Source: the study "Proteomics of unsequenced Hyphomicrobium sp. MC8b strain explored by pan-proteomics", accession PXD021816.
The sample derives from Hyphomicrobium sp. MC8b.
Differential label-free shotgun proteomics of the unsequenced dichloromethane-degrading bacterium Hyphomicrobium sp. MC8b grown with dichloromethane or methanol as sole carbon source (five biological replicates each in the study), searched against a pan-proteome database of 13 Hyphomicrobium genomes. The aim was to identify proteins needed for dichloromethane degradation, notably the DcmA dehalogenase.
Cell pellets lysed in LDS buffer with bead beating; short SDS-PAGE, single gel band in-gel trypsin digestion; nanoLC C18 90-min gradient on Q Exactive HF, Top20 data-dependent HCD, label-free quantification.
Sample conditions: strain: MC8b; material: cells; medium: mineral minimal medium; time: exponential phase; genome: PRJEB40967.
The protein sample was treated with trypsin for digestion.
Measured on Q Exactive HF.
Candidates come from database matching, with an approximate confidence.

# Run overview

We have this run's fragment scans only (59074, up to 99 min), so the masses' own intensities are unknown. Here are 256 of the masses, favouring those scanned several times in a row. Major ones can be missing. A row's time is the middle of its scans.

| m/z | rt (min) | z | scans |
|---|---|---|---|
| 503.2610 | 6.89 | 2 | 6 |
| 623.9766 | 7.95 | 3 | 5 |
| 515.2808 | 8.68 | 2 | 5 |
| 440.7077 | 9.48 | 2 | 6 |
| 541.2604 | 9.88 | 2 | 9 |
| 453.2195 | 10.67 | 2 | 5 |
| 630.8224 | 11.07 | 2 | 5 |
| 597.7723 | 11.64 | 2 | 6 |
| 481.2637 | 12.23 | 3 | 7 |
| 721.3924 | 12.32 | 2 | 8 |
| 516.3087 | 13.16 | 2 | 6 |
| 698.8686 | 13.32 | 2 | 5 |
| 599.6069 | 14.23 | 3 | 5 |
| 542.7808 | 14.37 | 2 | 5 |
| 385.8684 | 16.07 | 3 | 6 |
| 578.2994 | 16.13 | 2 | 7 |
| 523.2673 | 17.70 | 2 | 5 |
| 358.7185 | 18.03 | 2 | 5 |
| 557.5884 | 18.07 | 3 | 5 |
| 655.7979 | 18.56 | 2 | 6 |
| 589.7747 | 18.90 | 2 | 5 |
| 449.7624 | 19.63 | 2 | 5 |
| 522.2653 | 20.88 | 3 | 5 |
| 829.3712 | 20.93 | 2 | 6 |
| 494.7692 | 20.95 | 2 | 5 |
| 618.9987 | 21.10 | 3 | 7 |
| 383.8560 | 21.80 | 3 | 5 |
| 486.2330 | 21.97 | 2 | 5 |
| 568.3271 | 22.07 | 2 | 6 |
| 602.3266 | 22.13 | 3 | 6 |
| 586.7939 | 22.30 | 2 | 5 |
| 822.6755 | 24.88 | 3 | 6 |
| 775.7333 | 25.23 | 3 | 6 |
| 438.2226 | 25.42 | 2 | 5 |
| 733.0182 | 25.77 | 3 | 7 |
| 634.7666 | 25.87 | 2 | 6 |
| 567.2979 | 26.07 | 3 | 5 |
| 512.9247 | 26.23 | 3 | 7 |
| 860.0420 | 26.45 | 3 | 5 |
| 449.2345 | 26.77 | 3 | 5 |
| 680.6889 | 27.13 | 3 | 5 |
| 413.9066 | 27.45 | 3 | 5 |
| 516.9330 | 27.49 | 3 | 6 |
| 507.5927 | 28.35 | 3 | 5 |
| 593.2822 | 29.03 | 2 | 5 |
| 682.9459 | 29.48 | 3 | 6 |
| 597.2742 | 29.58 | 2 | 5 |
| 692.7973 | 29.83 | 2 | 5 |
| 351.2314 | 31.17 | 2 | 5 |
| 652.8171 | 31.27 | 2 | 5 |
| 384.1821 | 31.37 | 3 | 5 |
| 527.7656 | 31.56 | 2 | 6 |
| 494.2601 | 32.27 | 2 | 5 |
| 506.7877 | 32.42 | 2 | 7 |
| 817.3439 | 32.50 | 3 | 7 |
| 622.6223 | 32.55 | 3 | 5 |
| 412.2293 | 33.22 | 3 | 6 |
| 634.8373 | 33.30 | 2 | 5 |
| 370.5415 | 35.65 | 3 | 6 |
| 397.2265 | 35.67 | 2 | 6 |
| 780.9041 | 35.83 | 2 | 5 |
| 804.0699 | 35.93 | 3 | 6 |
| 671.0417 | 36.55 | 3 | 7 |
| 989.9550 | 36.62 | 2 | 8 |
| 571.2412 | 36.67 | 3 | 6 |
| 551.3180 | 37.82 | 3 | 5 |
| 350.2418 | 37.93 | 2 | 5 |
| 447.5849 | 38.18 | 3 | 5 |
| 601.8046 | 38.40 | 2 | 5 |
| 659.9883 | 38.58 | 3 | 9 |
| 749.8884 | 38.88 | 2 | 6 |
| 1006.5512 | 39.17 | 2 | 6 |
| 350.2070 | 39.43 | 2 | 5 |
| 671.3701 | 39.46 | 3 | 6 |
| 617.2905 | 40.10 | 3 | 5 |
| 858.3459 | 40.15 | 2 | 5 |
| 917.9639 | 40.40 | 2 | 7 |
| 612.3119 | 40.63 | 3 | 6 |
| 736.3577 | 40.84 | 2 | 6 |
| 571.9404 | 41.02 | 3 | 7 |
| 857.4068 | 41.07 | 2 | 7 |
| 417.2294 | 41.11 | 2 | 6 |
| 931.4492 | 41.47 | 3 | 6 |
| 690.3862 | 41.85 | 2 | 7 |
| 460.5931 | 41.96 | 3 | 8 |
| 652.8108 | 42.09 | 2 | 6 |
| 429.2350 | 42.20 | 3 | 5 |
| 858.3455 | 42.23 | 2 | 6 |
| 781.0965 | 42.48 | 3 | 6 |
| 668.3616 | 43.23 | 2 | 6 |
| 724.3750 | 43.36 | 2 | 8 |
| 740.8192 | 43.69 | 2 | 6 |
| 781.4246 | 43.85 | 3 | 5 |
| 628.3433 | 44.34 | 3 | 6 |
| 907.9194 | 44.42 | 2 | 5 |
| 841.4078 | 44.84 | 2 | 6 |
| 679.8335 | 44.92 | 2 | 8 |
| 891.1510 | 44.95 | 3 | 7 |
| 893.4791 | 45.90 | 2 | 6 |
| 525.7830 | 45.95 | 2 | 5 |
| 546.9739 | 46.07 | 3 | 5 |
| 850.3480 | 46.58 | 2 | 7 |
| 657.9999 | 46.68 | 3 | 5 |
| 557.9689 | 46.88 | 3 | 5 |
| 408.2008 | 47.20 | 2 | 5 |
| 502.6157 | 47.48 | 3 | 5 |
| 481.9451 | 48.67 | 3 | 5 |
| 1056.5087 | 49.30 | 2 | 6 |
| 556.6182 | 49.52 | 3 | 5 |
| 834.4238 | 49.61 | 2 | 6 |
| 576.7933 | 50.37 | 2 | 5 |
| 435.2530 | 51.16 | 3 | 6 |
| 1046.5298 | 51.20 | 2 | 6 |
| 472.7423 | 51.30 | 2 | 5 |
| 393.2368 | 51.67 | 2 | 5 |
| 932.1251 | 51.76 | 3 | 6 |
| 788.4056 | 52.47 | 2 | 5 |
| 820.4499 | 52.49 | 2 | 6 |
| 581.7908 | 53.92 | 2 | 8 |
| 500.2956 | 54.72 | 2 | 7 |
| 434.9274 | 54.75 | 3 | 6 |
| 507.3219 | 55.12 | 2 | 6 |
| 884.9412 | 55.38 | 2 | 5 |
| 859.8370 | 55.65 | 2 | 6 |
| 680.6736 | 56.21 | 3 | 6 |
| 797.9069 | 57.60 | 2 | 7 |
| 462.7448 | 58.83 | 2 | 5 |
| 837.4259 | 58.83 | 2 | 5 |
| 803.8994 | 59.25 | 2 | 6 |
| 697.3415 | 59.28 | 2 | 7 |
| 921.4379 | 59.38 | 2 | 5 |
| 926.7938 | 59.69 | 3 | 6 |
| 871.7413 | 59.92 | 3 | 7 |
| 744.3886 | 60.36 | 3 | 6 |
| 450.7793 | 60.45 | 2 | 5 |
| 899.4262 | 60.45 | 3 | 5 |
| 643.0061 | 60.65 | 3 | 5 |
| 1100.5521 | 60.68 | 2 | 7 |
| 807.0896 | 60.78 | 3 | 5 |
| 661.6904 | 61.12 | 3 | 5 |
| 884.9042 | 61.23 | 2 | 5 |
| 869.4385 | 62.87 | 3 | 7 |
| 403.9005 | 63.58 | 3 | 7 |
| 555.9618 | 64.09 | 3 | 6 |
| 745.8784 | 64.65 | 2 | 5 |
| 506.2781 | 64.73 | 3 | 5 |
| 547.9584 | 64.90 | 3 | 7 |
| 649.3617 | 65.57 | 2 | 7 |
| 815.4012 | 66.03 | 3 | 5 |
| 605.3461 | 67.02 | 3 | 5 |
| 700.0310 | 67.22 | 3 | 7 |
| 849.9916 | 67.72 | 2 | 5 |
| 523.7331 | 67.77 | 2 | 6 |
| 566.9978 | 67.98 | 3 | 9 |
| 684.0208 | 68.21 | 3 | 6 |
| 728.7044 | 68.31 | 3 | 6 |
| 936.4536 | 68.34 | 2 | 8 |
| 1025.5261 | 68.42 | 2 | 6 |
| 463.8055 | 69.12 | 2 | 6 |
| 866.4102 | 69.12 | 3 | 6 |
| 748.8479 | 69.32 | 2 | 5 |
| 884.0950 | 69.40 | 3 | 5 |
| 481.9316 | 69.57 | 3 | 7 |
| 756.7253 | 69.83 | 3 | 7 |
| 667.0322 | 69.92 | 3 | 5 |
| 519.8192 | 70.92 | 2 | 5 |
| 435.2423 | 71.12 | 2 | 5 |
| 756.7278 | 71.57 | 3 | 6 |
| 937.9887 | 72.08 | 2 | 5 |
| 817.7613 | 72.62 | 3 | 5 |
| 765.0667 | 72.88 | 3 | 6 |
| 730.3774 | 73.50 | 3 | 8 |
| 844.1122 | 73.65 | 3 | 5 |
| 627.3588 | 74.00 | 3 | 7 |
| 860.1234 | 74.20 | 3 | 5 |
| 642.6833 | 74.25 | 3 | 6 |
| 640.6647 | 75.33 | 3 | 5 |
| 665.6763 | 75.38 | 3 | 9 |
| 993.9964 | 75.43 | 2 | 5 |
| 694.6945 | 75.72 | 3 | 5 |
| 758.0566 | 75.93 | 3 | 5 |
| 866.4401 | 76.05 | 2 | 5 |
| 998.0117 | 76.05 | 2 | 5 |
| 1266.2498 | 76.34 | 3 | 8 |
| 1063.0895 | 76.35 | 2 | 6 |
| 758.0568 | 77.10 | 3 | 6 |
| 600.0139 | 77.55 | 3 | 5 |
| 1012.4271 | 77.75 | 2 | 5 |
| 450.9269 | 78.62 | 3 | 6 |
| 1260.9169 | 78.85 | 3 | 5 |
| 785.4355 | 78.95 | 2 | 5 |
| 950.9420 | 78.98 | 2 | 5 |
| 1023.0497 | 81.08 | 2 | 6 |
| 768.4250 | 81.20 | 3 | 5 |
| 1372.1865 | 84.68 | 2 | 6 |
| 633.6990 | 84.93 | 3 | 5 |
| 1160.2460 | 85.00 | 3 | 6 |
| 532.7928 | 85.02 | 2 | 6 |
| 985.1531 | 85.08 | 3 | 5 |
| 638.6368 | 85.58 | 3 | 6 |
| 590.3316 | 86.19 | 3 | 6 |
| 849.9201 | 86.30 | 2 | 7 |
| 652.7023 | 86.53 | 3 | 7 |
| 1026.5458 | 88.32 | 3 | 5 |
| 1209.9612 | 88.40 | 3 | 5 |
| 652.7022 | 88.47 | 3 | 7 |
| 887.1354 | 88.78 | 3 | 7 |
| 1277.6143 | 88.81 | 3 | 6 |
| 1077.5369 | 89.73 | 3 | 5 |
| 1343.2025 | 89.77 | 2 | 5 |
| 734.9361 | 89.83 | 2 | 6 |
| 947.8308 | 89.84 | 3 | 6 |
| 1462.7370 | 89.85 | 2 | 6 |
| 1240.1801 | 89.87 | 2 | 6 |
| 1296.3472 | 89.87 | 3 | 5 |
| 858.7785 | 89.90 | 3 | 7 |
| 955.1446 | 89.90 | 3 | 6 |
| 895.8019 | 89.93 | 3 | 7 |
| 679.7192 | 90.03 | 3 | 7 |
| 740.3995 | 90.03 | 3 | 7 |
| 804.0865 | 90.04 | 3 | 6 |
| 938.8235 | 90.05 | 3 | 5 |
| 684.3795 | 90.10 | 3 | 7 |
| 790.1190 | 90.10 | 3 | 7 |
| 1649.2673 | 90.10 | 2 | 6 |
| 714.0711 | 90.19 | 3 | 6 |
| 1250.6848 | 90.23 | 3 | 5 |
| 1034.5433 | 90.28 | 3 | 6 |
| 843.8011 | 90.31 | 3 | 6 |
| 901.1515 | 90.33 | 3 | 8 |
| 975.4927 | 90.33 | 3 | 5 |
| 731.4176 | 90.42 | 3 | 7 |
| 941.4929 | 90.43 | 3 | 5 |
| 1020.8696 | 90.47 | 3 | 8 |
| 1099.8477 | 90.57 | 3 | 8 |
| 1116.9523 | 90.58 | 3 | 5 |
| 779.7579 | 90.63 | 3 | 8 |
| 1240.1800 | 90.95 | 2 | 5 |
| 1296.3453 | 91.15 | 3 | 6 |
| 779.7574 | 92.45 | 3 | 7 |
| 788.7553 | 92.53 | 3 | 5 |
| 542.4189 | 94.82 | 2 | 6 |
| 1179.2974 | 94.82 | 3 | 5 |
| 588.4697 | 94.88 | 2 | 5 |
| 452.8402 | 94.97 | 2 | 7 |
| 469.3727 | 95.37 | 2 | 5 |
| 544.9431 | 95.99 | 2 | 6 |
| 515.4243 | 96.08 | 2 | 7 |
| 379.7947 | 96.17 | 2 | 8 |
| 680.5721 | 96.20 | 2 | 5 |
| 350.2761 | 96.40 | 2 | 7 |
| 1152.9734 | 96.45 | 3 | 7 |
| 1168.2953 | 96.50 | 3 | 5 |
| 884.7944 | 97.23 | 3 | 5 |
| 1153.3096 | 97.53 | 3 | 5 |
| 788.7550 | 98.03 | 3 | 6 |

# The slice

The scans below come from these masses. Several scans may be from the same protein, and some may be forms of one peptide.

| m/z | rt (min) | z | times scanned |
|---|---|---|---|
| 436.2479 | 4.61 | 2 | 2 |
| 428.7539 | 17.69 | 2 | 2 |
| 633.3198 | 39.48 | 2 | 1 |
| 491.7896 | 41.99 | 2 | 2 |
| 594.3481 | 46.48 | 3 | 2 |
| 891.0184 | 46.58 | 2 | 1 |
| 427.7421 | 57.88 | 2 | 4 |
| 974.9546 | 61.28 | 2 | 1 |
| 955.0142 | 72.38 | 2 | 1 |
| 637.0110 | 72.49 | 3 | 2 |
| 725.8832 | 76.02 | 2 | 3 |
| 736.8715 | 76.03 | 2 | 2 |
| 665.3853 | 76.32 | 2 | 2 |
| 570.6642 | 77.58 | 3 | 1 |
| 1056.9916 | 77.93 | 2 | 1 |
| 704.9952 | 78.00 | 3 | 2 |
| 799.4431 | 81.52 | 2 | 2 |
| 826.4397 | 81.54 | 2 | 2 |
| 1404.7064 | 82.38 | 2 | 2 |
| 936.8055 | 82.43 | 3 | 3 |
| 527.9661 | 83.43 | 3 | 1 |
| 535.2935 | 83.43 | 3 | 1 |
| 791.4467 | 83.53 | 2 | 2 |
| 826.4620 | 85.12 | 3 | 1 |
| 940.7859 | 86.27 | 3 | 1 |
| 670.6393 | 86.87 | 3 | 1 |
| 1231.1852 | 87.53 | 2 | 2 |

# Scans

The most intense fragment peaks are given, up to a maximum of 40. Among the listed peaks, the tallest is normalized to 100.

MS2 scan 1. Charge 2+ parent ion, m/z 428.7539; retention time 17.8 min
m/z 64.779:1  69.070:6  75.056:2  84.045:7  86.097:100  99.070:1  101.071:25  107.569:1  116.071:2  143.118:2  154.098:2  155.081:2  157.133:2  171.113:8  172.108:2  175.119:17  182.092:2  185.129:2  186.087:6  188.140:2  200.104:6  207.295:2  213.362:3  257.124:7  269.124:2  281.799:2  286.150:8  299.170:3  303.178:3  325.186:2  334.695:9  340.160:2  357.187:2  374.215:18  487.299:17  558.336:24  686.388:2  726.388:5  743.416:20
Best match: IGQALAQR (0.99)
Fragment annotation:
y(1) +R 175.119
y(2) +Q 303.178
y(3) +A 374.215
y(4) +L 487.299
y(5) +A 558.336
y(6) +Q 686.388
y(7) +G 743.416
b(2) +IG 171.113
b(3) +Q 299.170
y(2)-NH3 286.150
y(3)-NH3 357.187
y(7)-NH3 726.388
a(2) 143.118
int. AL-CO 157.133
int. QA-CO 172.108
int. AL 185.129
int. GQ 186.087
int. QA 200.104
int. GQA 257.124
immonium Q-NH3 84.045
immonium L/I 86.097
immonium Q 101.071

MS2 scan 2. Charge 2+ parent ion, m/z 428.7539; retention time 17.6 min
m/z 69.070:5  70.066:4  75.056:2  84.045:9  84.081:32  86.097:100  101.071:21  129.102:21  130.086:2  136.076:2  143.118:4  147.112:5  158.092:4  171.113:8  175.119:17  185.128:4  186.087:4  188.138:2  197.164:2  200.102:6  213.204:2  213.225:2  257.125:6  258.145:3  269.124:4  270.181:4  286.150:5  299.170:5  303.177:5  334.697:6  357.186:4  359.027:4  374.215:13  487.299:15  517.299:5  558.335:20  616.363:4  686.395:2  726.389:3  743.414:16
Same precursor as scan 1 and at about the same time. The peaks in common include scan 1's b(3), y(1), y(2), y(3), y(4), y(5), y(6) and y(7).
Best match: IGQALAQR (0.99)
Fragment annotation:
y(1) +R 175.119
y(2) +Q 303.177
y(3) +A 374.215
y(4) +L 487.299
y(5) +A 558.335
y(6) +Q 686.395
y(7) +G 743.414
b(2) +IG 171.113
b(3) +Q 299.170
y(1)-NH3 158.092
y(2)-NH3 286.150
y(3)-NH3 357.186
y(7)-NH3 726.389
a(2) 143.118
int. AL 185.128
int. GQ 186.087
int. QA 200.102
int. GQA 257.125
immonium Q-NH3 84.045
immonium L/I 86.097
immonium Q 101.071

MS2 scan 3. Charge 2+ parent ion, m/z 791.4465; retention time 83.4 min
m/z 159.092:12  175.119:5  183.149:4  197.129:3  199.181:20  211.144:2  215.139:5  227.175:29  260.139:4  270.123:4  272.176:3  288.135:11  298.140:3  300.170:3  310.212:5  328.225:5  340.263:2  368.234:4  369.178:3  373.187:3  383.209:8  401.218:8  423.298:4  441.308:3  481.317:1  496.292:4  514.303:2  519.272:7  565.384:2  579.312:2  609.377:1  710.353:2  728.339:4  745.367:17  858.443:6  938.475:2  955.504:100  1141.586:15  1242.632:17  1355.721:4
Best match: ILITWPLPEAAMAR (0.99)
Fragment annotation:
y(1) +R 175.119
y(5) 519.272
y(7) +PE 745.367
y(7)(2+) 373.187
y(9) +PL 955.504
y(10) +W 1141.586
y(11) +T 1242.632
y(12) +I 1355.721
b(2) +IL 227.175
b(3) +I 340.263
b(4) +T 441.308
y(7)-NH3 728.339
y(9)-NH3 938.475
b(4)-H2O 423.298
b(5)-H2O 609.377
a(2) 199.181
int. PL-CO 183.149
int. IT-H2O 197.129
int. PL 211.144
int. IT 215.139
int. TW-CO 260.139
int. TW-H2O 270.123
int. TW 288.135
int. PEA 298.140
int. LIT-H2O 310.212
int. LIT 328.225
int. PEAA 369.178
int. ITW-H2O 383.209
int. ITW 401.218
int. LITW 514.303
int. PLPEAA 579.312
immonium W 159.092

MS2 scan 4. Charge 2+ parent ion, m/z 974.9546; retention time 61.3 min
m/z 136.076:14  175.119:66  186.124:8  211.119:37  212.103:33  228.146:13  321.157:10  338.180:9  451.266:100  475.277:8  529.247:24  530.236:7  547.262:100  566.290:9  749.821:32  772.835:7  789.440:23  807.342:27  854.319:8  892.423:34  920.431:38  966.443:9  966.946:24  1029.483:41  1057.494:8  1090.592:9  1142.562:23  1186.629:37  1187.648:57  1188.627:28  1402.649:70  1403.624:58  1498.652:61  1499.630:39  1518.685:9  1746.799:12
Best match: unknown

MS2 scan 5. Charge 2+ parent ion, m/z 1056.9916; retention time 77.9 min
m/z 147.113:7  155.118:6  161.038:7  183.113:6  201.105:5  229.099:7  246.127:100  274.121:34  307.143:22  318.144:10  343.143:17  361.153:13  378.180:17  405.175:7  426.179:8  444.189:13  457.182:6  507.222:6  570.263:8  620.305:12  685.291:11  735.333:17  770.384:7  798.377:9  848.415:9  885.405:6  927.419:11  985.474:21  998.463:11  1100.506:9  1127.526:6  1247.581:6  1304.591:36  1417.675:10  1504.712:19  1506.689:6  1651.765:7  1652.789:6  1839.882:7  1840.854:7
Best match: C(+57.02)ISTFSIGFDHIDLEAC(+57.02)K (0.99)
Fragment annotation:
y(1) +K 147.113
y(2) +C(+57.02) 307.143
y(3) +A 378.180
y(4) +E 507.222
y(5) +L 620.305
y(6) +D 735.333
y(7) +I 848.415
y(8) +H 985.474
y(9) +D 1100.506
y(10) +F 1247.581
y(11) +G 1304.591
y(12) +I 1417.675
y(13) +S 1504.712
y(14) +F 1651.765
b(2) +C(+57.02)I 274.121
b(3) +S 361.153
b(3)-H2O 343.143
b(4)-H2O 444.189
a(2) 246.127
int. GFDH 457.182

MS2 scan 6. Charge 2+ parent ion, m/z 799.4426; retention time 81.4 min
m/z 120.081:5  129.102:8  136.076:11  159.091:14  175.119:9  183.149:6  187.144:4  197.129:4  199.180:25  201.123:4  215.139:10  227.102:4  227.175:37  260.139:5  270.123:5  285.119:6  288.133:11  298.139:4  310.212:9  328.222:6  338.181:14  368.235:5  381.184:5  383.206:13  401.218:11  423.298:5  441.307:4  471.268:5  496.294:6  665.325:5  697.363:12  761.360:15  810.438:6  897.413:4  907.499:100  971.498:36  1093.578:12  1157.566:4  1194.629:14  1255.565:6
Relative to scan 3, this peptide measures about 15.99 Da heavier. Recurring here: that scan's b(2), b(4) and y(1). Shifted by that mass, divided by the ion's charge: that scan's y(7) to 761.360, y(7)(2+) to 381.184, y(9) to 971.498.
Best match: ILITWPLPEAAM(+15.99)AR (0.85); anything else (0.15)
Fragment annotation:
y(1) +R 175.119
y(7) 761.360
y(7)(2+) 381.184
y(9) +PL 971.498
b(2) +IL 227.175
b(4) +IT 441.307
y(5)-CH4SO 471.268
y(7)-CH4SO 697.363
y(9)-CH4SO 907.499
y(10)-CH4SO 1093.578
y(11)-CH4SO 1194.629
b(4)-H2O 423.298
a(2) 199.180
int. PEA 298.139
int. LIT-H2O 310.212
int. LIT 328.222
int. ITW-H2O 383.206
int. ITW 401.218
immonium W 159.091

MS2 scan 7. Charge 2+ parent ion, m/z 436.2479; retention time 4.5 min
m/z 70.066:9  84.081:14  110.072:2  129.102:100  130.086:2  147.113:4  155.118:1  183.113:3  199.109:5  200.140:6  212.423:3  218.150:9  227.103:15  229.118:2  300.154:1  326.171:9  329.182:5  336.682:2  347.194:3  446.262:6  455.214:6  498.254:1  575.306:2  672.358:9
Best match: AKPEVEAK (0.99)
Fragment annotation:
y(1) +K 147.113
y(2) +A 218.150
y(3) +E 347.194
y(4) +V 446.262
y(5) +E 575.306
y(6) +P 672.358
y(6)(2+) 336.682
b(2) +AK 200.140
y(1)-H2O 129.102
y(1)-NH3 130.086
y(3)-H2O 329.182
b(2)-NH3 183.113
int. VEA 300.154
int. PEV 326.171
int. PEVE 455.214
immonium P 70.066
immonium K-NH3 84.081

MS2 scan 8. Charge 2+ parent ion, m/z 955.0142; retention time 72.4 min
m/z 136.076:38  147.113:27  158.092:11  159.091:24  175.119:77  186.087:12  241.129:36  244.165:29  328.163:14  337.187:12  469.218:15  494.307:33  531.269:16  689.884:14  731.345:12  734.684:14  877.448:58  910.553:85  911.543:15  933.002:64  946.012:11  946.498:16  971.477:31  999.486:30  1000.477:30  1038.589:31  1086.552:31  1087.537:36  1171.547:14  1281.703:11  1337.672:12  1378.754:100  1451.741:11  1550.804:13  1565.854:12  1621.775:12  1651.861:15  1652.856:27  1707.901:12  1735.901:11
Best match: TRSWPGWQPLQLVGQR (0.90)
Fragment annotation:
y(1) +R 175.119
y(8) 910.553
y(9) +Q 1038.589
y(11) +GW 1281.703
y(12) +P 1378.754
y(12)(2+) 689.884
y(14) +SW 1651.861
b(4) 531.269
b(8) 999.486
b(11) +PLQ 1337.672
y(1)-NH3 158.092
b(2)-NH3 241.129
b(3)-NH3 328.163
a(8) 971.477
precursor-H2O(2+) 946.012
precursor-NH3(2+) 946.498
int. GQ 186.087
int. PGWQ 469.218
immonium W 159.091
y(14) iso1 1652.856

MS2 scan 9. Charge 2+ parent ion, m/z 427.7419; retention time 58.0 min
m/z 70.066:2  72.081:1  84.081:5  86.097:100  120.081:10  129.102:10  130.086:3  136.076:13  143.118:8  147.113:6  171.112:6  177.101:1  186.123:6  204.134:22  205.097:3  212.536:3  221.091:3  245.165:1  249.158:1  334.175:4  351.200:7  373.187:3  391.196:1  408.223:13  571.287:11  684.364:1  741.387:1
Best match: LGIYGFGK (0.99)
Fragment annotation:
y(1) +K 147.113
y(2) +G 204.134
y(3) +F 351.200
y(4) +G 408.223
y(5) +Y 571.287
y(6) +I 684.364
y(7) +G 741.387
b(2) +LG 171.112
y(1)-H2O 129.102
y(1)-NH3 130.086
y(2)-H2O 186.123
y(3)-NH3 334.175
y(4)-NH3 391.196
a(2) 143.118
int. GF-CO 177.101
int. GF 205.097
int. YG 221.091
immonium K-NH3 84.081
immonium L/I 86.097
immonium F 120.081
immonium Y 136.076

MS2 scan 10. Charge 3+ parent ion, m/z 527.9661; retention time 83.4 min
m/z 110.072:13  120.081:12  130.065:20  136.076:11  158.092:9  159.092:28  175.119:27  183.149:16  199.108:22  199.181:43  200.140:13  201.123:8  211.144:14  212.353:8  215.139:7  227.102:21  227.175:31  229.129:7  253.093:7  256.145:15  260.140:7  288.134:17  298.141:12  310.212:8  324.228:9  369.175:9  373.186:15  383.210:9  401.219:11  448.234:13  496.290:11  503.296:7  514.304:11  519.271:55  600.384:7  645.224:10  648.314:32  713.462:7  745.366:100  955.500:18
Same neutral mass as scan 3, at another charge and at about the same time. The peaks in common include scan 3's b(2), y(1), y(5), y(7), y(7)(2+) and y(9).
Best match: ILITWPLPEAAMAR (0.99)
Fragment annotation:
y(1) +R 175.119
y(4) +AMA 448.234
y(5) +A 519.271
y(5)(2+) 260.140
y(6) +E 648.314
y(7) +P 745.366
y(7)(2+) 373.186
y(9) +PL 955.500
b(2) +IL 227.175
y(1)-NH3 158.092
y(2)-NH3 229.129
a(2) 199.181
int. PL-CO 183.149
int. PE-CO 199.108
int. PL 211.144
int. IT 215.139
int. PE 227.102
int. TW 288.134
int. PEA 298.141
int. PEAA 369.175
int. ITW-H2O 383.210
int. ITW 401.219
int. LITW 514.304
immonium W 159.092

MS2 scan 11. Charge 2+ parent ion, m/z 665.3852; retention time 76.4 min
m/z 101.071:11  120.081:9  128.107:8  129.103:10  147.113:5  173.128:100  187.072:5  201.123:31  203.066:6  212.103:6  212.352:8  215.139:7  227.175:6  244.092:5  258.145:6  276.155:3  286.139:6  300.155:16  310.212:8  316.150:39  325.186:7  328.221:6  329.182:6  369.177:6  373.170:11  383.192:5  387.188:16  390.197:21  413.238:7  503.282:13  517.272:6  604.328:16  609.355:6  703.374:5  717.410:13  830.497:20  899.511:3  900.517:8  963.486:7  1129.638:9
Best match: not identified

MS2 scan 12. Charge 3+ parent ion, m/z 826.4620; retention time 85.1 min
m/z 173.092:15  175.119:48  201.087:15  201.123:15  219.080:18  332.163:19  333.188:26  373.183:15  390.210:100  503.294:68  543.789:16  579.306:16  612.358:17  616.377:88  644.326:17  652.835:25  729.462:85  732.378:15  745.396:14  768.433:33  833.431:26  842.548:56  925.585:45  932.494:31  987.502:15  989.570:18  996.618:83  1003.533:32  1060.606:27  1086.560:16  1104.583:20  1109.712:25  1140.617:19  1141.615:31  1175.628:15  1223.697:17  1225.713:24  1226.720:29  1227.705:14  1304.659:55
Best match: VGNAPHGVTVATAEIAM(+15.99)LLLLGSAR (0.90)
Fragment annotation:
y(1) +R 175.119
y(3) +SA 333.188
y(4) +G 390.210
y(5) +L 503.294
y(6) +L 616.377
y(7) +L 729.462
y(8) +L 842.548
b(8) 732.378
b(9) +T 833.431
b(10) +V 932.494
b(11) +A 1003.533
b(12) +T 1104.583
b(13) +A 1175.628
b(14) +E 1304.659
b(14)(2+) 652.835
y(4)-NH3 373.183
y(9)-CH4SO 925.585
y(10)-CH4SO 996.618
b(12)-H2O 1086.560
b(12)-H2O(2+) 543.789
b(13)-H2O(2+) 579.306
b(14)-NH3(2+) 644.326
int. AT 173.092
int. AE 201.087
int. VT 201.123
int. AM(+15.99) 219.080
int. IAM(+15.99) 332.163

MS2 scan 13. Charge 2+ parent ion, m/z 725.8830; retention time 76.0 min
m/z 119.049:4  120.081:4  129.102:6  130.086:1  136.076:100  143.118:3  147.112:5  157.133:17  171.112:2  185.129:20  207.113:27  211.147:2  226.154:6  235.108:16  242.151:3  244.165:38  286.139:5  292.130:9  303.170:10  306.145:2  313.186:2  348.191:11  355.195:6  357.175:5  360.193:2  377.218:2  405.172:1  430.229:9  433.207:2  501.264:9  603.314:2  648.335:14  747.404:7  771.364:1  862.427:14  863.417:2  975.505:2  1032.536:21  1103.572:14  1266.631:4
Best match: LAYAGLDVFAGEPK (0.99)
Fragment annotation:
y(1) +K 147.112
y(2) +P 244.165
y(4) +GE 430.229
y(5) +A 501.264
y(6) +F 648.335
y(7) +V 747.404
y(8) +D 862.427
y(9) +L 975.505
y(10) +G 1032.536
y(11) +A 1103.572
y(12) +Y 1266.631
b(2) +LA 185.129
b(3) +Y 348.191
y(1)-H2O 129.102
y(1)-NH3 130.086
y(2)-H2O 226.154
y(3)-H2O 355.195
a(2) 157.133
int. GL-CO 143.118
int. GL 171.112
int. AY-CO 207.113
int. AY 235.108
int. AGL 242.151
int. GLD 286.139
int. YAG 292.130
int. AYA 306.145
int. AGLD 357.175
int. DVFA 433.207
immonium F 120.081
immonium Y 136.076

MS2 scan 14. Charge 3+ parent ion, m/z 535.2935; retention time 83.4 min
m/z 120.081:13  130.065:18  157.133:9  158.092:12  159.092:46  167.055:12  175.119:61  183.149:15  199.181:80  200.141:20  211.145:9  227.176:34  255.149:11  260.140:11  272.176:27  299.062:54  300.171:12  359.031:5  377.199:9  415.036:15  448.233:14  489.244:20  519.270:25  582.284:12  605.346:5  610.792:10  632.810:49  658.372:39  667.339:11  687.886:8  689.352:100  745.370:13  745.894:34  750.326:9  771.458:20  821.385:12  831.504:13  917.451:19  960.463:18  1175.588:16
Against scan 3, this peptide measures about 21.98 Da heavier. Recurring here: scan 3's b(2), y(1) and y(5).
Best match: ILITWPLPEAAMAR with a sodium ion in place of a proton (+21.982 Da) (unlocalised) (0.90)
Fragment annotation:
y(1) +R 175.119
y(3) +MA 377.199
y(4) +A 448.233
y(5) +A 519.270
y(5)(2+) 260.140
y(9)(2+) 489.244
y(10)(2+) +W 582.284
y(11)(2+) +T 632.810
y(12)(2+) +I 689.352
y(13)(2+) +L 745.894
b(2) +IL 227.176
y(1)-NH3 158.092
y(7)-NH3 750.326
y(9)-NH3 960.463
a(2) 199.181
int. PL-CO 183.149
int. PL 211.145
immonium W 159.092

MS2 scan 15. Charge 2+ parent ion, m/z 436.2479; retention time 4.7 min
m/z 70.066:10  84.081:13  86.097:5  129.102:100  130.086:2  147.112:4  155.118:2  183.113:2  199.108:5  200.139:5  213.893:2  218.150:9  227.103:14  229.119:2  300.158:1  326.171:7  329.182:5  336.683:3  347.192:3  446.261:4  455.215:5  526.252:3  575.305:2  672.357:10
The same precursor as scan 7 and at about the same time. Shared peaks include that scan's b(2), y(1), y(2), y(3), y(4), y(5), y(6) and y(6)(2+).
Best match: AKPEVEAK (0.99)
Fragment annotation:
y(1) +K 147.112
y(2) +A 218.150
y(3) +E 347.192
y(4) +V 446.261
y(5) +E 575.305
y(6) +P 672.357
y(6)(2+) 336.683
b(2) +AK 200.139
y(1)-H2O 129.102
y(1)-NH3 130.086
y(3)-H2O 329.182
b(2)-NH3 183.113
int. VEA 300.158
int. PEV 326.171
int. PEVE 455.215
int. PEVEA 526.252
immonium P 70.066
immonium K-NH3 84.081

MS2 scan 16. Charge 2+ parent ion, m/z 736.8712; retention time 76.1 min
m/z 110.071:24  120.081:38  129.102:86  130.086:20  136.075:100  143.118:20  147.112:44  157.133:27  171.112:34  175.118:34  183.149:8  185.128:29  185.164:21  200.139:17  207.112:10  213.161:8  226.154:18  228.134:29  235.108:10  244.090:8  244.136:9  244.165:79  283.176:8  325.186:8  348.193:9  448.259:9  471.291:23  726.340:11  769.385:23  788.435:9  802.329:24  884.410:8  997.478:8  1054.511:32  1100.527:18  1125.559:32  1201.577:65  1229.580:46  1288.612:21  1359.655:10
Against scan 13, the neutral mass is about 21.98 Da heavier. Recurring here: scan 13's b(2), b(3), y(1) and y(2). Shifted by that mass: that scan's y(8) to 884.410, y(9) to 997.478, y(10) to 1054.511, y(11) to 1125.559, y(12) to 1288.612.
Best match: LAYAGLDVFAGEPK and a sodium ion in place of a proton (+21.982 Da), position not fixed by the fragments (0.90)
Fragment annotation:
y(1) +K 147.112
y(2) +P 244.165
y(8) 884.410
y(9) +L 997.478
y(10) +G 1054.511
y(11) +A 1125.559
y(12) +Y 1288.612
y(13) +A 1359.655
b(2) +LA 185.128
b(3) +Y 348.193
b(7) 726.340
b(11) 1100.527
b(12) +E 1229.580
y(1)-H2O 129.102
y(1)-NH3 130.086
y(2)-H2O 226.154
a(2) 157.133
a(12) 1201.577
int. GL-CO 143.118
int. GL 171.112
int. AY-CO 207.112
int. AY 235.108
immonium F 120.081
immonium Y 136.075

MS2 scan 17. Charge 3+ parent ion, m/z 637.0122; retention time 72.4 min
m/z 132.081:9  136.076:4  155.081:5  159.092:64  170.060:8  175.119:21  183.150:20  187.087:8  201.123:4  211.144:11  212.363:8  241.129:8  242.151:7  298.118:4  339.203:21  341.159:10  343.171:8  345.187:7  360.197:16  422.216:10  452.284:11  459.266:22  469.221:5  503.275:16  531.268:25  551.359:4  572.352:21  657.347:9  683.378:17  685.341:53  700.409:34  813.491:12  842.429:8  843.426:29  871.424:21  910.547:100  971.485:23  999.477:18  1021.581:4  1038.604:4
Same neutral mass as scan 8, in a different charge state and at about the same time. The peaks in common include scan 8's b(4), b(8), y(1), y(8) and y(9).
Best match: TRSWPGWQPLQLVGQR (0.99)
Fragment annotation:
y(1) +R 175.119
y(3) +GQ 360.197
y(4) +V 459.266
y(5) +L 572.352
y(6) +Q 700.409
y(7) +L 813.491
y(8) +P 910.547
y(9) +Q 1038.604
b(3) +TRS 345.187
b(4) +W 531.268
b(6) +PG 685.341
b(6)(2+) 343.171
b(7) +W 871.424
b(8) +Q 999.477
y(6)-NH3 683.378
y(9)-NH3 1021.581
b(2)-NH3 241.129
a(4) 503.275
a(6) 657.347
a(7) 843.426
a(8) 971.485
int. PG 155.081
int. PL-CO 183.150
int. PL 211.144
int. LQ 242.151
int. QPL 339.203
int. WPG 341.159
int. PLQL 452.284
int. PGWQ 469.221
immonium W 159.092

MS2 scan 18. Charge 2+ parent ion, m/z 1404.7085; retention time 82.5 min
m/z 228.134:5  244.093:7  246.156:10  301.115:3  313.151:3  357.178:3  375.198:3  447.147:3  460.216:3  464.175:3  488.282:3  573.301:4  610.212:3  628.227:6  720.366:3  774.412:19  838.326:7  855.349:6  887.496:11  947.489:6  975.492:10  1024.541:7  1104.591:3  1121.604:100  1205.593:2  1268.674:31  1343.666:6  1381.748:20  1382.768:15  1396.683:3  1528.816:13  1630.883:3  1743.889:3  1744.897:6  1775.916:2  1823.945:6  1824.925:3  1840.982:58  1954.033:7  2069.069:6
Best match: INEGYYDLPNTFLFPHLGSAAIEAR (0.99)
Fragment annotation:
y(2) +AR 246.156
y(3) +E 375.198
y(4) +I 488.282
y(8) 774.412
y(9) +L 887.496
y(10) +H 1024.541
y(11) +P 1121.604
y(12) +F 1268.674
y(13) +L 1381.748
y(14) +F 1528.816
y(16) +NT 1743.889
y(17) +P 1840.982
y(18) +L 1954.033
y(19) +D 2069.069
b(2) +IN 228.134
b(3) +E 357.178
b(7) 855.349
y(11)-NH3 1104.591
y(17)-NH3 1823.945
b(7)-NH3 838.326
int. NE 244.093
int. NEG 301.115
int. PNT 313.151
int. PNTF 460.216
int. NEGY 464.175
int. PNTFL 573.301
int. PNTFLF 720.366
y(16) iso1 1744.897

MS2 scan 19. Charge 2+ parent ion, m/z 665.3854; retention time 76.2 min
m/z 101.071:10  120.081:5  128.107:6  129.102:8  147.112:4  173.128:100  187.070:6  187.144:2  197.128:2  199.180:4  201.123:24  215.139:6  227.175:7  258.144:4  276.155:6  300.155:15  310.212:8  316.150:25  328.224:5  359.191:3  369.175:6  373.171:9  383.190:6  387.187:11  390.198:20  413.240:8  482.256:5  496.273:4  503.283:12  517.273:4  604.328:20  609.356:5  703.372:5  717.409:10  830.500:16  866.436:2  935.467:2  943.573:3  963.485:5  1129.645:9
Best match: no confident match

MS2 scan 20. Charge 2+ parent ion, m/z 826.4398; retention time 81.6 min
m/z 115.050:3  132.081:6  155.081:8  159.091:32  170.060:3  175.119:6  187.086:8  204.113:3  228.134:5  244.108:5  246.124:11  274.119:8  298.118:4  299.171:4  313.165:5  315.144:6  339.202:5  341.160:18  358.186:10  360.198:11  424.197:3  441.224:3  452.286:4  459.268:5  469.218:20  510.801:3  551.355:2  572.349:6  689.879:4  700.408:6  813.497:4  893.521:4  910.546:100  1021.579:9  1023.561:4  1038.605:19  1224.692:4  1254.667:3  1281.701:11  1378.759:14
Against scan 8, this peptide measures about 257.15 Da lighter. Recurring here: scan 8's y(1), y(8), y(9), y(11), y(12) and y(12)(2+). Shifted by that mass: that scan's b(4) to 274.119 (b(2) here).
Best match: SWPGWQPLQLVGQR (0.98)
Fragment annotation:
y(1) +R 175.119
y(3) +GQ 360.198
y(4) +V 459.268
y(5) +L 572.349
y(6) +Q 700.408
y(7) +L 813.497
y(8) +P 910.546
y(9) +Q 1038.605
y(10) +W 1224.692
y(11) +G 1281.701
y(12) +P 1378.759
y(12)(2+) 689.879
b(2) +SW 274.119
y(8)-NH3 893.521
y(9)-NH3 1021.579
a(2) 246.124
int. PG 155.081
int. GW 244.108
int. WQ 315.144
int. QPL 339.202
int. WPG 341.160
int. PLQL 452.286
int. PGWQ 469.218
int. PLQLV 551.355
immonium W 159.091

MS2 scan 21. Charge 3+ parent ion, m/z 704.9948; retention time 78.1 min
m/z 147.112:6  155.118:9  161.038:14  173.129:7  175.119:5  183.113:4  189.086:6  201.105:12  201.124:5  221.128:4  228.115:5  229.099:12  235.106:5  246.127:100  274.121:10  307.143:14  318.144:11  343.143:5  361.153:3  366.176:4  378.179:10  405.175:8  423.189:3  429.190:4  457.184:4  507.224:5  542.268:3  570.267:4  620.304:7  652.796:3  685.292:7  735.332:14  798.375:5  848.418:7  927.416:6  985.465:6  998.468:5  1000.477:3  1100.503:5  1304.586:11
Same neutral mass as scan 5, in a different charge state and at about the same time. Shared peaks include scan 5's y(3), y(4), y(5), y(6), y(7), y(8), y(9) and y(11).
Best match: C(+57.02)ISTFSIGFDHIDLEAC(+57.02)K (0.99)
Fragment annotation:
y(1) +K 147.112
y(2) +C(+57.02) 307.143
y(3) +A 378.179
y(4) +E 507.224
y(5) +L 620.304
y(6) +D 735.332
y(7) +I 848.418
y(8) +H 985.465
y(9) +D 1100.503
y(11) +GF 1304.586
y(11)(2+) 652.796
b(2) +C(+57.02)I 274.121
b(3) +S 361.153
b(3)-H2O 343.143
a(2) 246.127
int. IS-CO 173.129
int. IS-H2O 183.113
int. ST 189.086
int. IS 201.124
int. FS 235.106
int. DHI 366.176
int. STFS 423.189
int. GFDH 457.184

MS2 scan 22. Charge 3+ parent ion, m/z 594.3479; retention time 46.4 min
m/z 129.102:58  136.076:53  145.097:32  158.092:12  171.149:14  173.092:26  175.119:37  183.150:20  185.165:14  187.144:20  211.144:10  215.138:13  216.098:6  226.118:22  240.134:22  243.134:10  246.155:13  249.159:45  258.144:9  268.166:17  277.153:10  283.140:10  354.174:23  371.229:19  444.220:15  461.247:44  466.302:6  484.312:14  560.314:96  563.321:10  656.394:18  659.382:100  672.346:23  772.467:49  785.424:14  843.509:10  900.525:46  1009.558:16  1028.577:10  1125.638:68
Best match: ATIEKLPQGAIVVNTAR (0.99)
Fragment annotation:
y(1) +R 175.119
y(2) +A 246.155
y(4) +NT 461.247
y(5) +V 560.314
y(6) +V 659.382
y(7) +I 772.467
y(8) +A 843.509
y(9) +G 900.525
y(10) +Q 1028.577
y(11) +P 1125.638
y(11)(2+) 563.321
b(2) +AT 173.092
b(6) 656.394
b(10) 1009.558
y(1)-NH3 158.092
y(4)-NH3 444.220
b(3)-H2O 268.166
a(2) 145.097
int. LP-CO 183.150
int. TI-CO 187.144
int. LP 211.144
int. TI 215.138
int. NT 216.098
int. PQ 226.118
int. EK-H2O 240.134
int. IE 243.134
int. EK 258.144
int. PQG 283.140
int. PQGA 354.174
int. IEK 371.229
int. IEKL 484.312

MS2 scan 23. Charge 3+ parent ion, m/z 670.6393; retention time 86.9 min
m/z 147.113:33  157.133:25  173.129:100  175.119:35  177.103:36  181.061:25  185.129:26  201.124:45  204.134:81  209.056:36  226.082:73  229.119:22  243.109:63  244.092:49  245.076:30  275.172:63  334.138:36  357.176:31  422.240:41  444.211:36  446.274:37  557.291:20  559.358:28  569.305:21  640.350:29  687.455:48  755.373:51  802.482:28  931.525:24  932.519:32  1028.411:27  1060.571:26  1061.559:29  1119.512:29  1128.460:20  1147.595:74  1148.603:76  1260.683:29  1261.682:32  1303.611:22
Best match: none found

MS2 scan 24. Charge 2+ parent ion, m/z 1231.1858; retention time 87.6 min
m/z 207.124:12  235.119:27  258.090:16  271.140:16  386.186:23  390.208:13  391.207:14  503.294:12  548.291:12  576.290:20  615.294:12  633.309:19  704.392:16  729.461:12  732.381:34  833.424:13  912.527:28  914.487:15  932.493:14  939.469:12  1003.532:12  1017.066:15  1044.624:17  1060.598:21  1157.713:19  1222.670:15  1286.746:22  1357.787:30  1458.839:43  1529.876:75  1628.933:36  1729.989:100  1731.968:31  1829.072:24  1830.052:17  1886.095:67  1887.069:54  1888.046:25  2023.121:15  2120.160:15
Compared with scan 12, this peptide measures about 16.01 Da lighter. Shared peaks include scan 12's b(8), b(9), b(10), b(11), y(4), y(5) and y(7).
Best match: VGNAPHGVTVATAEIAMLLLLGSAR (0.99)
Fragment annotation:
y(4) 390.208
y(5) +L 503.294
y(7) +LL 729.461
y(10) +AML 1044.624
y(11) +I 1157.713
y(12) +E 1286.746
y(13) +A 1357.787
y(14) +T 1458.839
y(15) +A 1529.876
y(16) +V 1628.933
y(17) +T 1729.989
y(18) +V 1829.072
y(19) +G 1886.095
y(20) +H 2023.121
y(21) +P 2120.160
y(21)(2+) 1060.598
b(3) +VGN 271.140
b(6) +APH 576.290
b(7) +G 633.309
b(8) +V 732.381
b(9) +T 833.424
b(10) +V 932.493
b(11) +A 1003.532
b(7)-H2O 615.294
b(10)-H2O 914.487
a(6) 548.291
precursor-NH3(2+) 1222.670
int. PH-CO 207.124
int. PH 235.119
int. PHGV 391.207

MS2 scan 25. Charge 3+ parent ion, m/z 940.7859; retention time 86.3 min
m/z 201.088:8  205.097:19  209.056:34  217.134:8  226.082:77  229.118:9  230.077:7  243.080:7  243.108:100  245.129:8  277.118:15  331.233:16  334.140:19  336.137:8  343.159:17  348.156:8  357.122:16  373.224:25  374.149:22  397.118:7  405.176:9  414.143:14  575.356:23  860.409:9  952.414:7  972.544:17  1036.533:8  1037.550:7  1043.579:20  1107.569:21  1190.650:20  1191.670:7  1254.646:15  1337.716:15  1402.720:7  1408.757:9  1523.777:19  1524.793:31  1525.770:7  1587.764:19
Best match: NQMGFEALDNIDAFFAGKD(+14.02)M(+15.99)PFKLA (0.30); NQMGFEALDNIDAFFAGK(+14.02)DM(+15.99)PFKLA (0.10); anything else (0.60)
Fragment annotation for the leading candidate:
y(3) +KLA 331.233
y(5) +PF 575.356
y(9) 1036.533
y(10) +A 1107.569
y(11) +F 1254.646
y(14) +DAF 1587.764
b(2) +NQ 243.108
b(3) +M 374.149
y(9)-CH4SO 972.544
y(10)-CH4SO 1043.579
y(11)-CH4SO 1190.650
y(12)-CH4SO 1337.716
y(13)-CH4SO 1408.757
y(14)-CH4SO 1523.777
b(2)-NH3 226.082
b(3)-NH3 357.122
b(4)-NH3 414.143
int. EA 201.088
int. GF 205.097
int. PF-CO 217.134
int. LD 229.118
int. DN 230.077
int. PF 245.129
int. FE 277.118
int. GFE 334.140
int. MGF 336.137
int. LDN 343.159
int. FEA 348.156
int. PFK 373.224
int. KD(+14.02)M(+15.99) 405.176
y(14)-CH4SO iso1 1524.793

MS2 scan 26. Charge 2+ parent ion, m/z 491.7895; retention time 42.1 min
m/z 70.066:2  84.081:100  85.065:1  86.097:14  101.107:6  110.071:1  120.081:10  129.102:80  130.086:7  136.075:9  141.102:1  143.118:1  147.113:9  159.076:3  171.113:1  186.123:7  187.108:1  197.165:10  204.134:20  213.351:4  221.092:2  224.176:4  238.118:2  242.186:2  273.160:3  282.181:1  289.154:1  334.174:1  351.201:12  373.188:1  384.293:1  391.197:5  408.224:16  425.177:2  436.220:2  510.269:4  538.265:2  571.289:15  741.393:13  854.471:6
Compared with scan 9, the neutral mass is about 128.10 Da heavier. The peaks in common include scan 9's y(1), y(2), y(3), y(4), y(5) and y(7).
Best match: KLGIYGFGK (0.99)
Fragment annotation:
y(1) +K 147.113
y(2) +G 204.134
y(3) +F 351.201
y(4) +G 408.224
y(5) +Y 571.289
y(7) +GI 741.393
y(8) +L 854.471
b(2) +KL 242.186
y(1)-H2O 129.102
y(1)-NH3 130.086
y(2)-H2O 186.123
y(2)-NH3 187.108
y(3)-NH3 334.174
y(4)-NH3 391.197
b(2)-H2O 224.176
b(3)-NH3 282.181
a(1) 101.107
immonium K-NH3 84.081
immonium L/I 86.097
immonium F 120.081
immonium Y 136.075

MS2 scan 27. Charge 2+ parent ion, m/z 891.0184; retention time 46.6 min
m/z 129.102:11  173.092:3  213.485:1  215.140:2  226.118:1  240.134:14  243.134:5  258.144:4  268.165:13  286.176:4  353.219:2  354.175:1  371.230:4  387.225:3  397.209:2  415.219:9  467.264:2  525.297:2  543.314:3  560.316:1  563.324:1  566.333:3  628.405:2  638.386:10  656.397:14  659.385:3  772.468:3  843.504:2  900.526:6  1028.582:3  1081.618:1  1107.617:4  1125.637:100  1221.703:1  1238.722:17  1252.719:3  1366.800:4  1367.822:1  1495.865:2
Same neutral mass as scan 22, in a different charge state and at about the same time. The peaks in common include that scan's y(5), y(6), y(7), y(8), y(9), y(10), y(11) and y(11)(2+).
Best match: ATIEKLPQGAIVVNTAR (0.99)
Fragment annotation:
y(5) 560.316
y(6) +V 659.385
y(7) +I 772.468
y(8) +A 843.504
y(9) +G 900.526
y(10) +Q 1028.582
y(11) +P 1125.637
y(11)(2+) 563.324
y(12) +L 1238.722
y(14) +EK 1495.865
b(2) +AT 173.092
b(3) +I 286.176
b(4) +E 415.219
b(5) +K 543.314
b(6) +L 656.397
b(3)-H2O 268.165
b(4)-H2O 397.209
b(6)-H2O 638.386
a(4) 387.225
a(6) 628.405
int. TI 215.140
int. PQ 226.118
int. EK-H2O 240.134
int. IE 243.134
int. EK 258.144
int. IEK-H2O 353.219
int. PQGA 354.175
int. IEK 371.230
int. PQGAI 467.264
int. PQGAIV 566.333

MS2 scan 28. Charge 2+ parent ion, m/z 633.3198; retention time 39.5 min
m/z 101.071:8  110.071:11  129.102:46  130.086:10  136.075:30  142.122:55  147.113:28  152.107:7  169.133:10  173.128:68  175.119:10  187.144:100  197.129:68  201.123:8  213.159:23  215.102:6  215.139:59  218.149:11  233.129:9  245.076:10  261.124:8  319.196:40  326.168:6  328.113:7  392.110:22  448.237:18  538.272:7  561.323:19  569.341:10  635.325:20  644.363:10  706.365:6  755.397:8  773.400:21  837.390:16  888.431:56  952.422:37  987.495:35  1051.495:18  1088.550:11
Best match: ITVDEM(+15.99)LETAK (0.99)
Fragment annotation:
y(1) +K 147.113
y(2) +A 218.149
y(3) +T 319.196
y(4) +E 448.237
y(5) +L 561.323
y(7) +EM(+15.99) 837.390
y(8) +D 952.422
y(9) +V 1051.495
b(2) +IT 215.139
y(1)-H2O 129.102
y(1)-NH3 130.086
y(2)-NH3 201.123
y(6)-CH4SO 644.363
y(7)-CH4SO 773.400
y(8)-CH4SO 888.431
y(9)-CH4SO 987.495
b(2)-H2O 197.129
a(2) 187.144
int. VD 215.102
int. M(+15.99)L-CO 233.129
int. DE 245.076
int. M(+15.99)L 261.124
int. DEM(+15.99) 392.110

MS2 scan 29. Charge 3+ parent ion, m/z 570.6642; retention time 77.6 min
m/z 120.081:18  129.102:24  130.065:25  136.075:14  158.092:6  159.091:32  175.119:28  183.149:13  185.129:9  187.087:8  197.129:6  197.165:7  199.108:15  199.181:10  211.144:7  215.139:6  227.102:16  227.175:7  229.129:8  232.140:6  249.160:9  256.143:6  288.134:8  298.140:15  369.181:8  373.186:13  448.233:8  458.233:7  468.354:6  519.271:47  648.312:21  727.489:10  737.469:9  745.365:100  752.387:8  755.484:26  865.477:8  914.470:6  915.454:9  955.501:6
Against scan 3, the neutral mass is about 128.09 Da heavier. Recurring here: that scan's y(1), y(5), y(7), y(7)(2+) and y(9). Shifted by that mass: that scan's b(3) to 468.354 (b(4) here).
Best match: KILITWPLPEAAMAR (0.99)
Fragment annotation:
y(1) +R 175.119
y(4) +AMA 448.233
y(5) +A 519.271
y(6) +E 648.312
y(7) +P 745.365
y(7)(2+) 373.186
y(9) +PL 955.501
b(4) 468.354
b(6) +TW 755.484
y(1)-NH3 158.092
y(2)-NH3 229.129
b(6)-H2O 737.469
a(6) 727.489
int. PL-CO 183.149
int. IT-H2O 197.129
int. PE-CO 199.108
int. IL-CO 199.181
int. PL 211.144
int. IT 215.139
int. PE 227.102
int. IL 227.175
int. TW 288.134
int. PEA 298.140
immonium W 159.091

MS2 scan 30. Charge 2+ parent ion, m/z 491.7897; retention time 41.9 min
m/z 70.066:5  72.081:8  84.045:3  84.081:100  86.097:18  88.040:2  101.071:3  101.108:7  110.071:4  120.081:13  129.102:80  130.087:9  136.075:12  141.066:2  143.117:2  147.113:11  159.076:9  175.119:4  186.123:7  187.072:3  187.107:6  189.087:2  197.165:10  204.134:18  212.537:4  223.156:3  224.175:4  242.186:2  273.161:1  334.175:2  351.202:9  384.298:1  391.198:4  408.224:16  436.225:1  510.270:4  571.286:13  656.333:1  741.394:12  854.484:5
The same precursor as scan 26 and at about the same time. The peaks in common include scan 26's b(2), y(1), y(2), y(3), y(4), y(5), y(7) and y(8).
Best match: KLGIYGFGK (0.99)
Fragment annotation:
y(1) +K 147.113
y(2) +G 204.134
y(3) +F 351.202
y(4) +G 408.224
y(5) +Y 571.286
y(7) +GI 741.394
y(8) +L 854.484
b(2) +KL 242.186
y(1)-H2O 129.102
y(1)-NH3 130.087
y(2)-H2O 186.123
y(2)-NH3 187.107
y(3)-NH3 334.175
y(4)-NH3 391.198
b(2)-H2O 224.175
a(1) 101.108
immonium K-NH3 84.081
immonium L/I 86.097
immonium F 120.081
immonium Y 136.075

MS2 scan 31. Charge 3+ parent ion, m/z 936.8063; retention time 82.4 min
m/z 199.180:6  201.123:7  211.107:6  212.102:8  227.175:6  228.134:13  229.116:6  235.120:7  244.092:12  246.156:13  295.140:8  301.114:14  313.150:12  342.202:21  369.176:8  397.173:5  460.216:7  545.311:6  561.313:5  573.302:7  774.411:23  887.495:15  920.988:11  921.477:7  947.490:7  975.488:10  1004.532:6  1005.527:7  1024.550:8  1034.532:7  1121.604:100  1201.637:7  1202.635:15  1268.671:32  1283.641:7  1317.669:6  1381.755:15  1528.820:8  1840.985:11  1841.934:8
The same neutral mass as scan 18, at another charge and at about the same time. The peaks in common include scan 18's y(8), y(9), y(10), y(11), y(12), y(13), y(14) and y(17).
Best match: INEGYYDLPNTFLFPHLGSAAIEAR (0.90)
Fragment annotation:
y(2) +AR 246.156
y(8) 774.411
y(9) +L 887.495
y(10) +H 1024.550
y(11) +P 1121.604
y(11)(2+) 561.313
y(12) +F 1268.671
y(13) +L 1381.755
y(14) +F 1528.820
y(17) +PNT 1840.985
y(17)(2+) 920.988
b(2) +IN 228.134
b(2)-NH3 211.107
b(4)-NH3 397.173
int. PN 212.102
int. PH 235.120
int. NE 244.092
int. PNT-H2O 295.140
int. NEG 301.114
int. PNT 313.150
int. PNTF 460.216
int. PNTFL 573.302

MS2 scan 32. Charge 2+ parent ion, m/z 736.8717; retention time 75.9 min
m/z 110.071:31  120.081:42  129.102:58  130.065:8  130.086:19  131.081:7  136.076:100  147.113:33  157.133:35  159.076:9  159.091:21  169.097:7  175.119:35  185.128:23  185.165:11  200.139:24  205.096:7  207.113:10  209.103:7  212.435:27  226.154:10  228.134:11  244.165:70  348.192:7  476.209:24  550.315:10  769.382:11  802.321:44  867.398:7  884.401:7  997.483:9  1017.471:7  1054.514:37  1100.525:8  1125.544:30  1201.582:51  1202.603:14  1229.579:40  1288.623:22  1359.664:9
The same precursor as scan 16 and at about the same time. The peaks in common include that scan's y(1), y(2), y(8), y(9), y(10), y(11), y(12) and y(13).
Best match: LAYAGLDVFAGEPK with a sodium ion in place of a proton (+21.982 Da) (unlocalised) (0.90)
Fragment annotation:
y(1) +K 147.113
y(2) +P 244.165
y(8) 884.401
y(9) +L 997.483
y(10) +G 1054.514
y(11) +A 1125.544
y(12) +Y 1288.623
y(13) +A 1359.664
b(2) +LA 185.128
b(3) +Y 348.192
b(11) 1100.525
b(12) +E 1229.579
y(1)-H2O 129.102
y(1)-NH3 130.086
y(2)-H2O 226.154
y(8)-NH3 867.398
a(2) 157.133
a(12) 1201.582
immonium F 120.081
immonium Y 136.076

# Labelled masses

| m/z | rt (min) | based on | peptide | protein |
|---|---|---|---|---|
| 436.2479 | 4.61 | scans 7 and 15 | AKPEVEAK | Lactate dehydrogenase (A0A1I7NLZ1) |
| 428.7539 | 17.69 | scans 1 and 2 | IGQALAQR | Lactate dehydrogenase (A0A1I7NLZ1) |
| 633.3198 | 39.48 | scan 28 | ITVDEM(+15.99)LETAK | Lactate dehydrogenase (A0A1I7NLZ1) |
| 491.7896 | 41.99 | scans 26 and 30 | KLGIYGFGK | a variant or close relative of Lactate dehydrogenase (A0A1I7NLZ1) |
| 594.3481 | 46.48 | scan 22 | ATIEKLPQGAIVVNTAR | a variant or close relative of Lactate dehydrogenase (A0A1I7NLZ1) |
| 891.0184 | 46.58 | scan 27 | ATIEKLPQGAIVVNTAR | a variant or close relative of Lactate dehydrogenase (A0A1I7NLZ1) |
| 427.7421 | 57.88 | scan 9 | LGIYGFGK | Lactate dehydrogenase (A0A1I7NLZ1) |
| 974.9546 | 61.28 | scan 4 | unknown | - |
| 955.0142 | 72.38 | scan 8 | TRSWPGWQPLQLVGQR | Lactate dehydrogenase (A0A1I7NLZ1) |
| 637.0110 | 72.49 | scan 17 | TRSWPGWQPLQLVGQR | Lactate dehydrogenase (A0A1I7NLZ1) |
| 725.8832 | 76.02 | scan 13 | LAYAGLDVFAGEPK | a variant or close relative of Lactate dehydrogenase (A0A1I7NLZ1) |
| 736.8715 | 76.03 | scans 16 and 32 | LAYAGLDVFAGEPK plus a sodium ion in place of a proton (+21.982 Da), site not determined | a variant or close relative of Lactate dehydrogenase (A0A1I7NLZ1) |
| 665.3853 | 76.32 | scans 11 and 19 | unknown | - |
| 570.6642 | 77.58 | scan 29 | KILITWPLPEAAMAR | Lactate dehydrogenase (A0A1I7NLZ1) |
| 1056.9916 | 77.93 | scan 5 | C(+57.02)ISTFSIGFDHIDLEAC(+57.02)K | Lactate dehydrogenase (A0A1I7NLZ1) |
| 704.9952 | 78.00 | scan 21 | C(+57.02)ISTFSIGFDHIDLEAC(+57.02)K | Lactate dehydrogenase (A0A1I7NLZ1) |
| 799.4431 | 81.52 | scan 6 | ILITWPLPEAAM(+15.99)AR | Lactate dehydrogenase (A0A1I7NLZ1) |
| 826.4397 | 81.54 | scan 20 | SWPGWQPLQLVGQR | Lactate dehydrogenase (A0A1I7NLZ1) |
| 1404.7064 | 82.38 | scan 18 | INEGYYDLPNTFLFPHLGSAAIEAR | Lactate dehydrogenase (A0A1I7NLZ1) |
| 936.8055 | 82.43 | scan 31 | INEGYYDLPNTFLFPHLGSAAIEAR | Lactate dehydrogenase (A0A1I7NLZ1) |
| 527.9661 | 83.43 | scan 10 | ILITWPLPEAAMAR | Lactate dehydrogenase (A0A1I7NLZ1) |
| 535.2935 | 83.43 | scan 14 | ILITWPLPEAAMAR with a sodium ion in place of a proton (+21.982 Da); the site is not settled | Lactate dehydrogenase (A0A1I7NLZ1) |
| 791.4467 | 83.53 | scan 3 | ILITWPLPEAAMAR | Lactate dehydrogenase (A0A1I7NLZ1) |
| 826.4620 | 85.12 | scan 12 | VGNAPHGVTVATAEIAM(+15.99)LLLLGSAR | Lactate dehydrogenase (A0A1I7NLZ1) |
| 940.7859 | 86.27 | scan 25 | NQMGFEALDNIDAFFAGKD(+14.02)M(+15.99)PFKLA (only a guess) | Lactate dehydrogenase (A0A1I7NLZ1), if the peptide is right |
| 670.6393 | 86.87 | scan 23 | unknown | - |
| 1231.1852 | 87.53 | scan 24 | VGNAPHGVTVATAEIAMLLLLGSAR | Lactate dehydrogenase (A0A1I7NLZ1) |

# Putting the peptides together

- Scans 1, 2, 3, 5, 6, 7, 8, 9, 10, 12, 13, 14, 15, 16, 17, 18, 20, 21, 22, 24, 26, 27, 28, 29, 30, 31 and 32: 14 peptides of Lactate dehydrogenase (SAMN04488557_2639, A0A1I7NLZ1, Hyphomicrobium facile) or of its close relatives. Scan 25 may belong here too.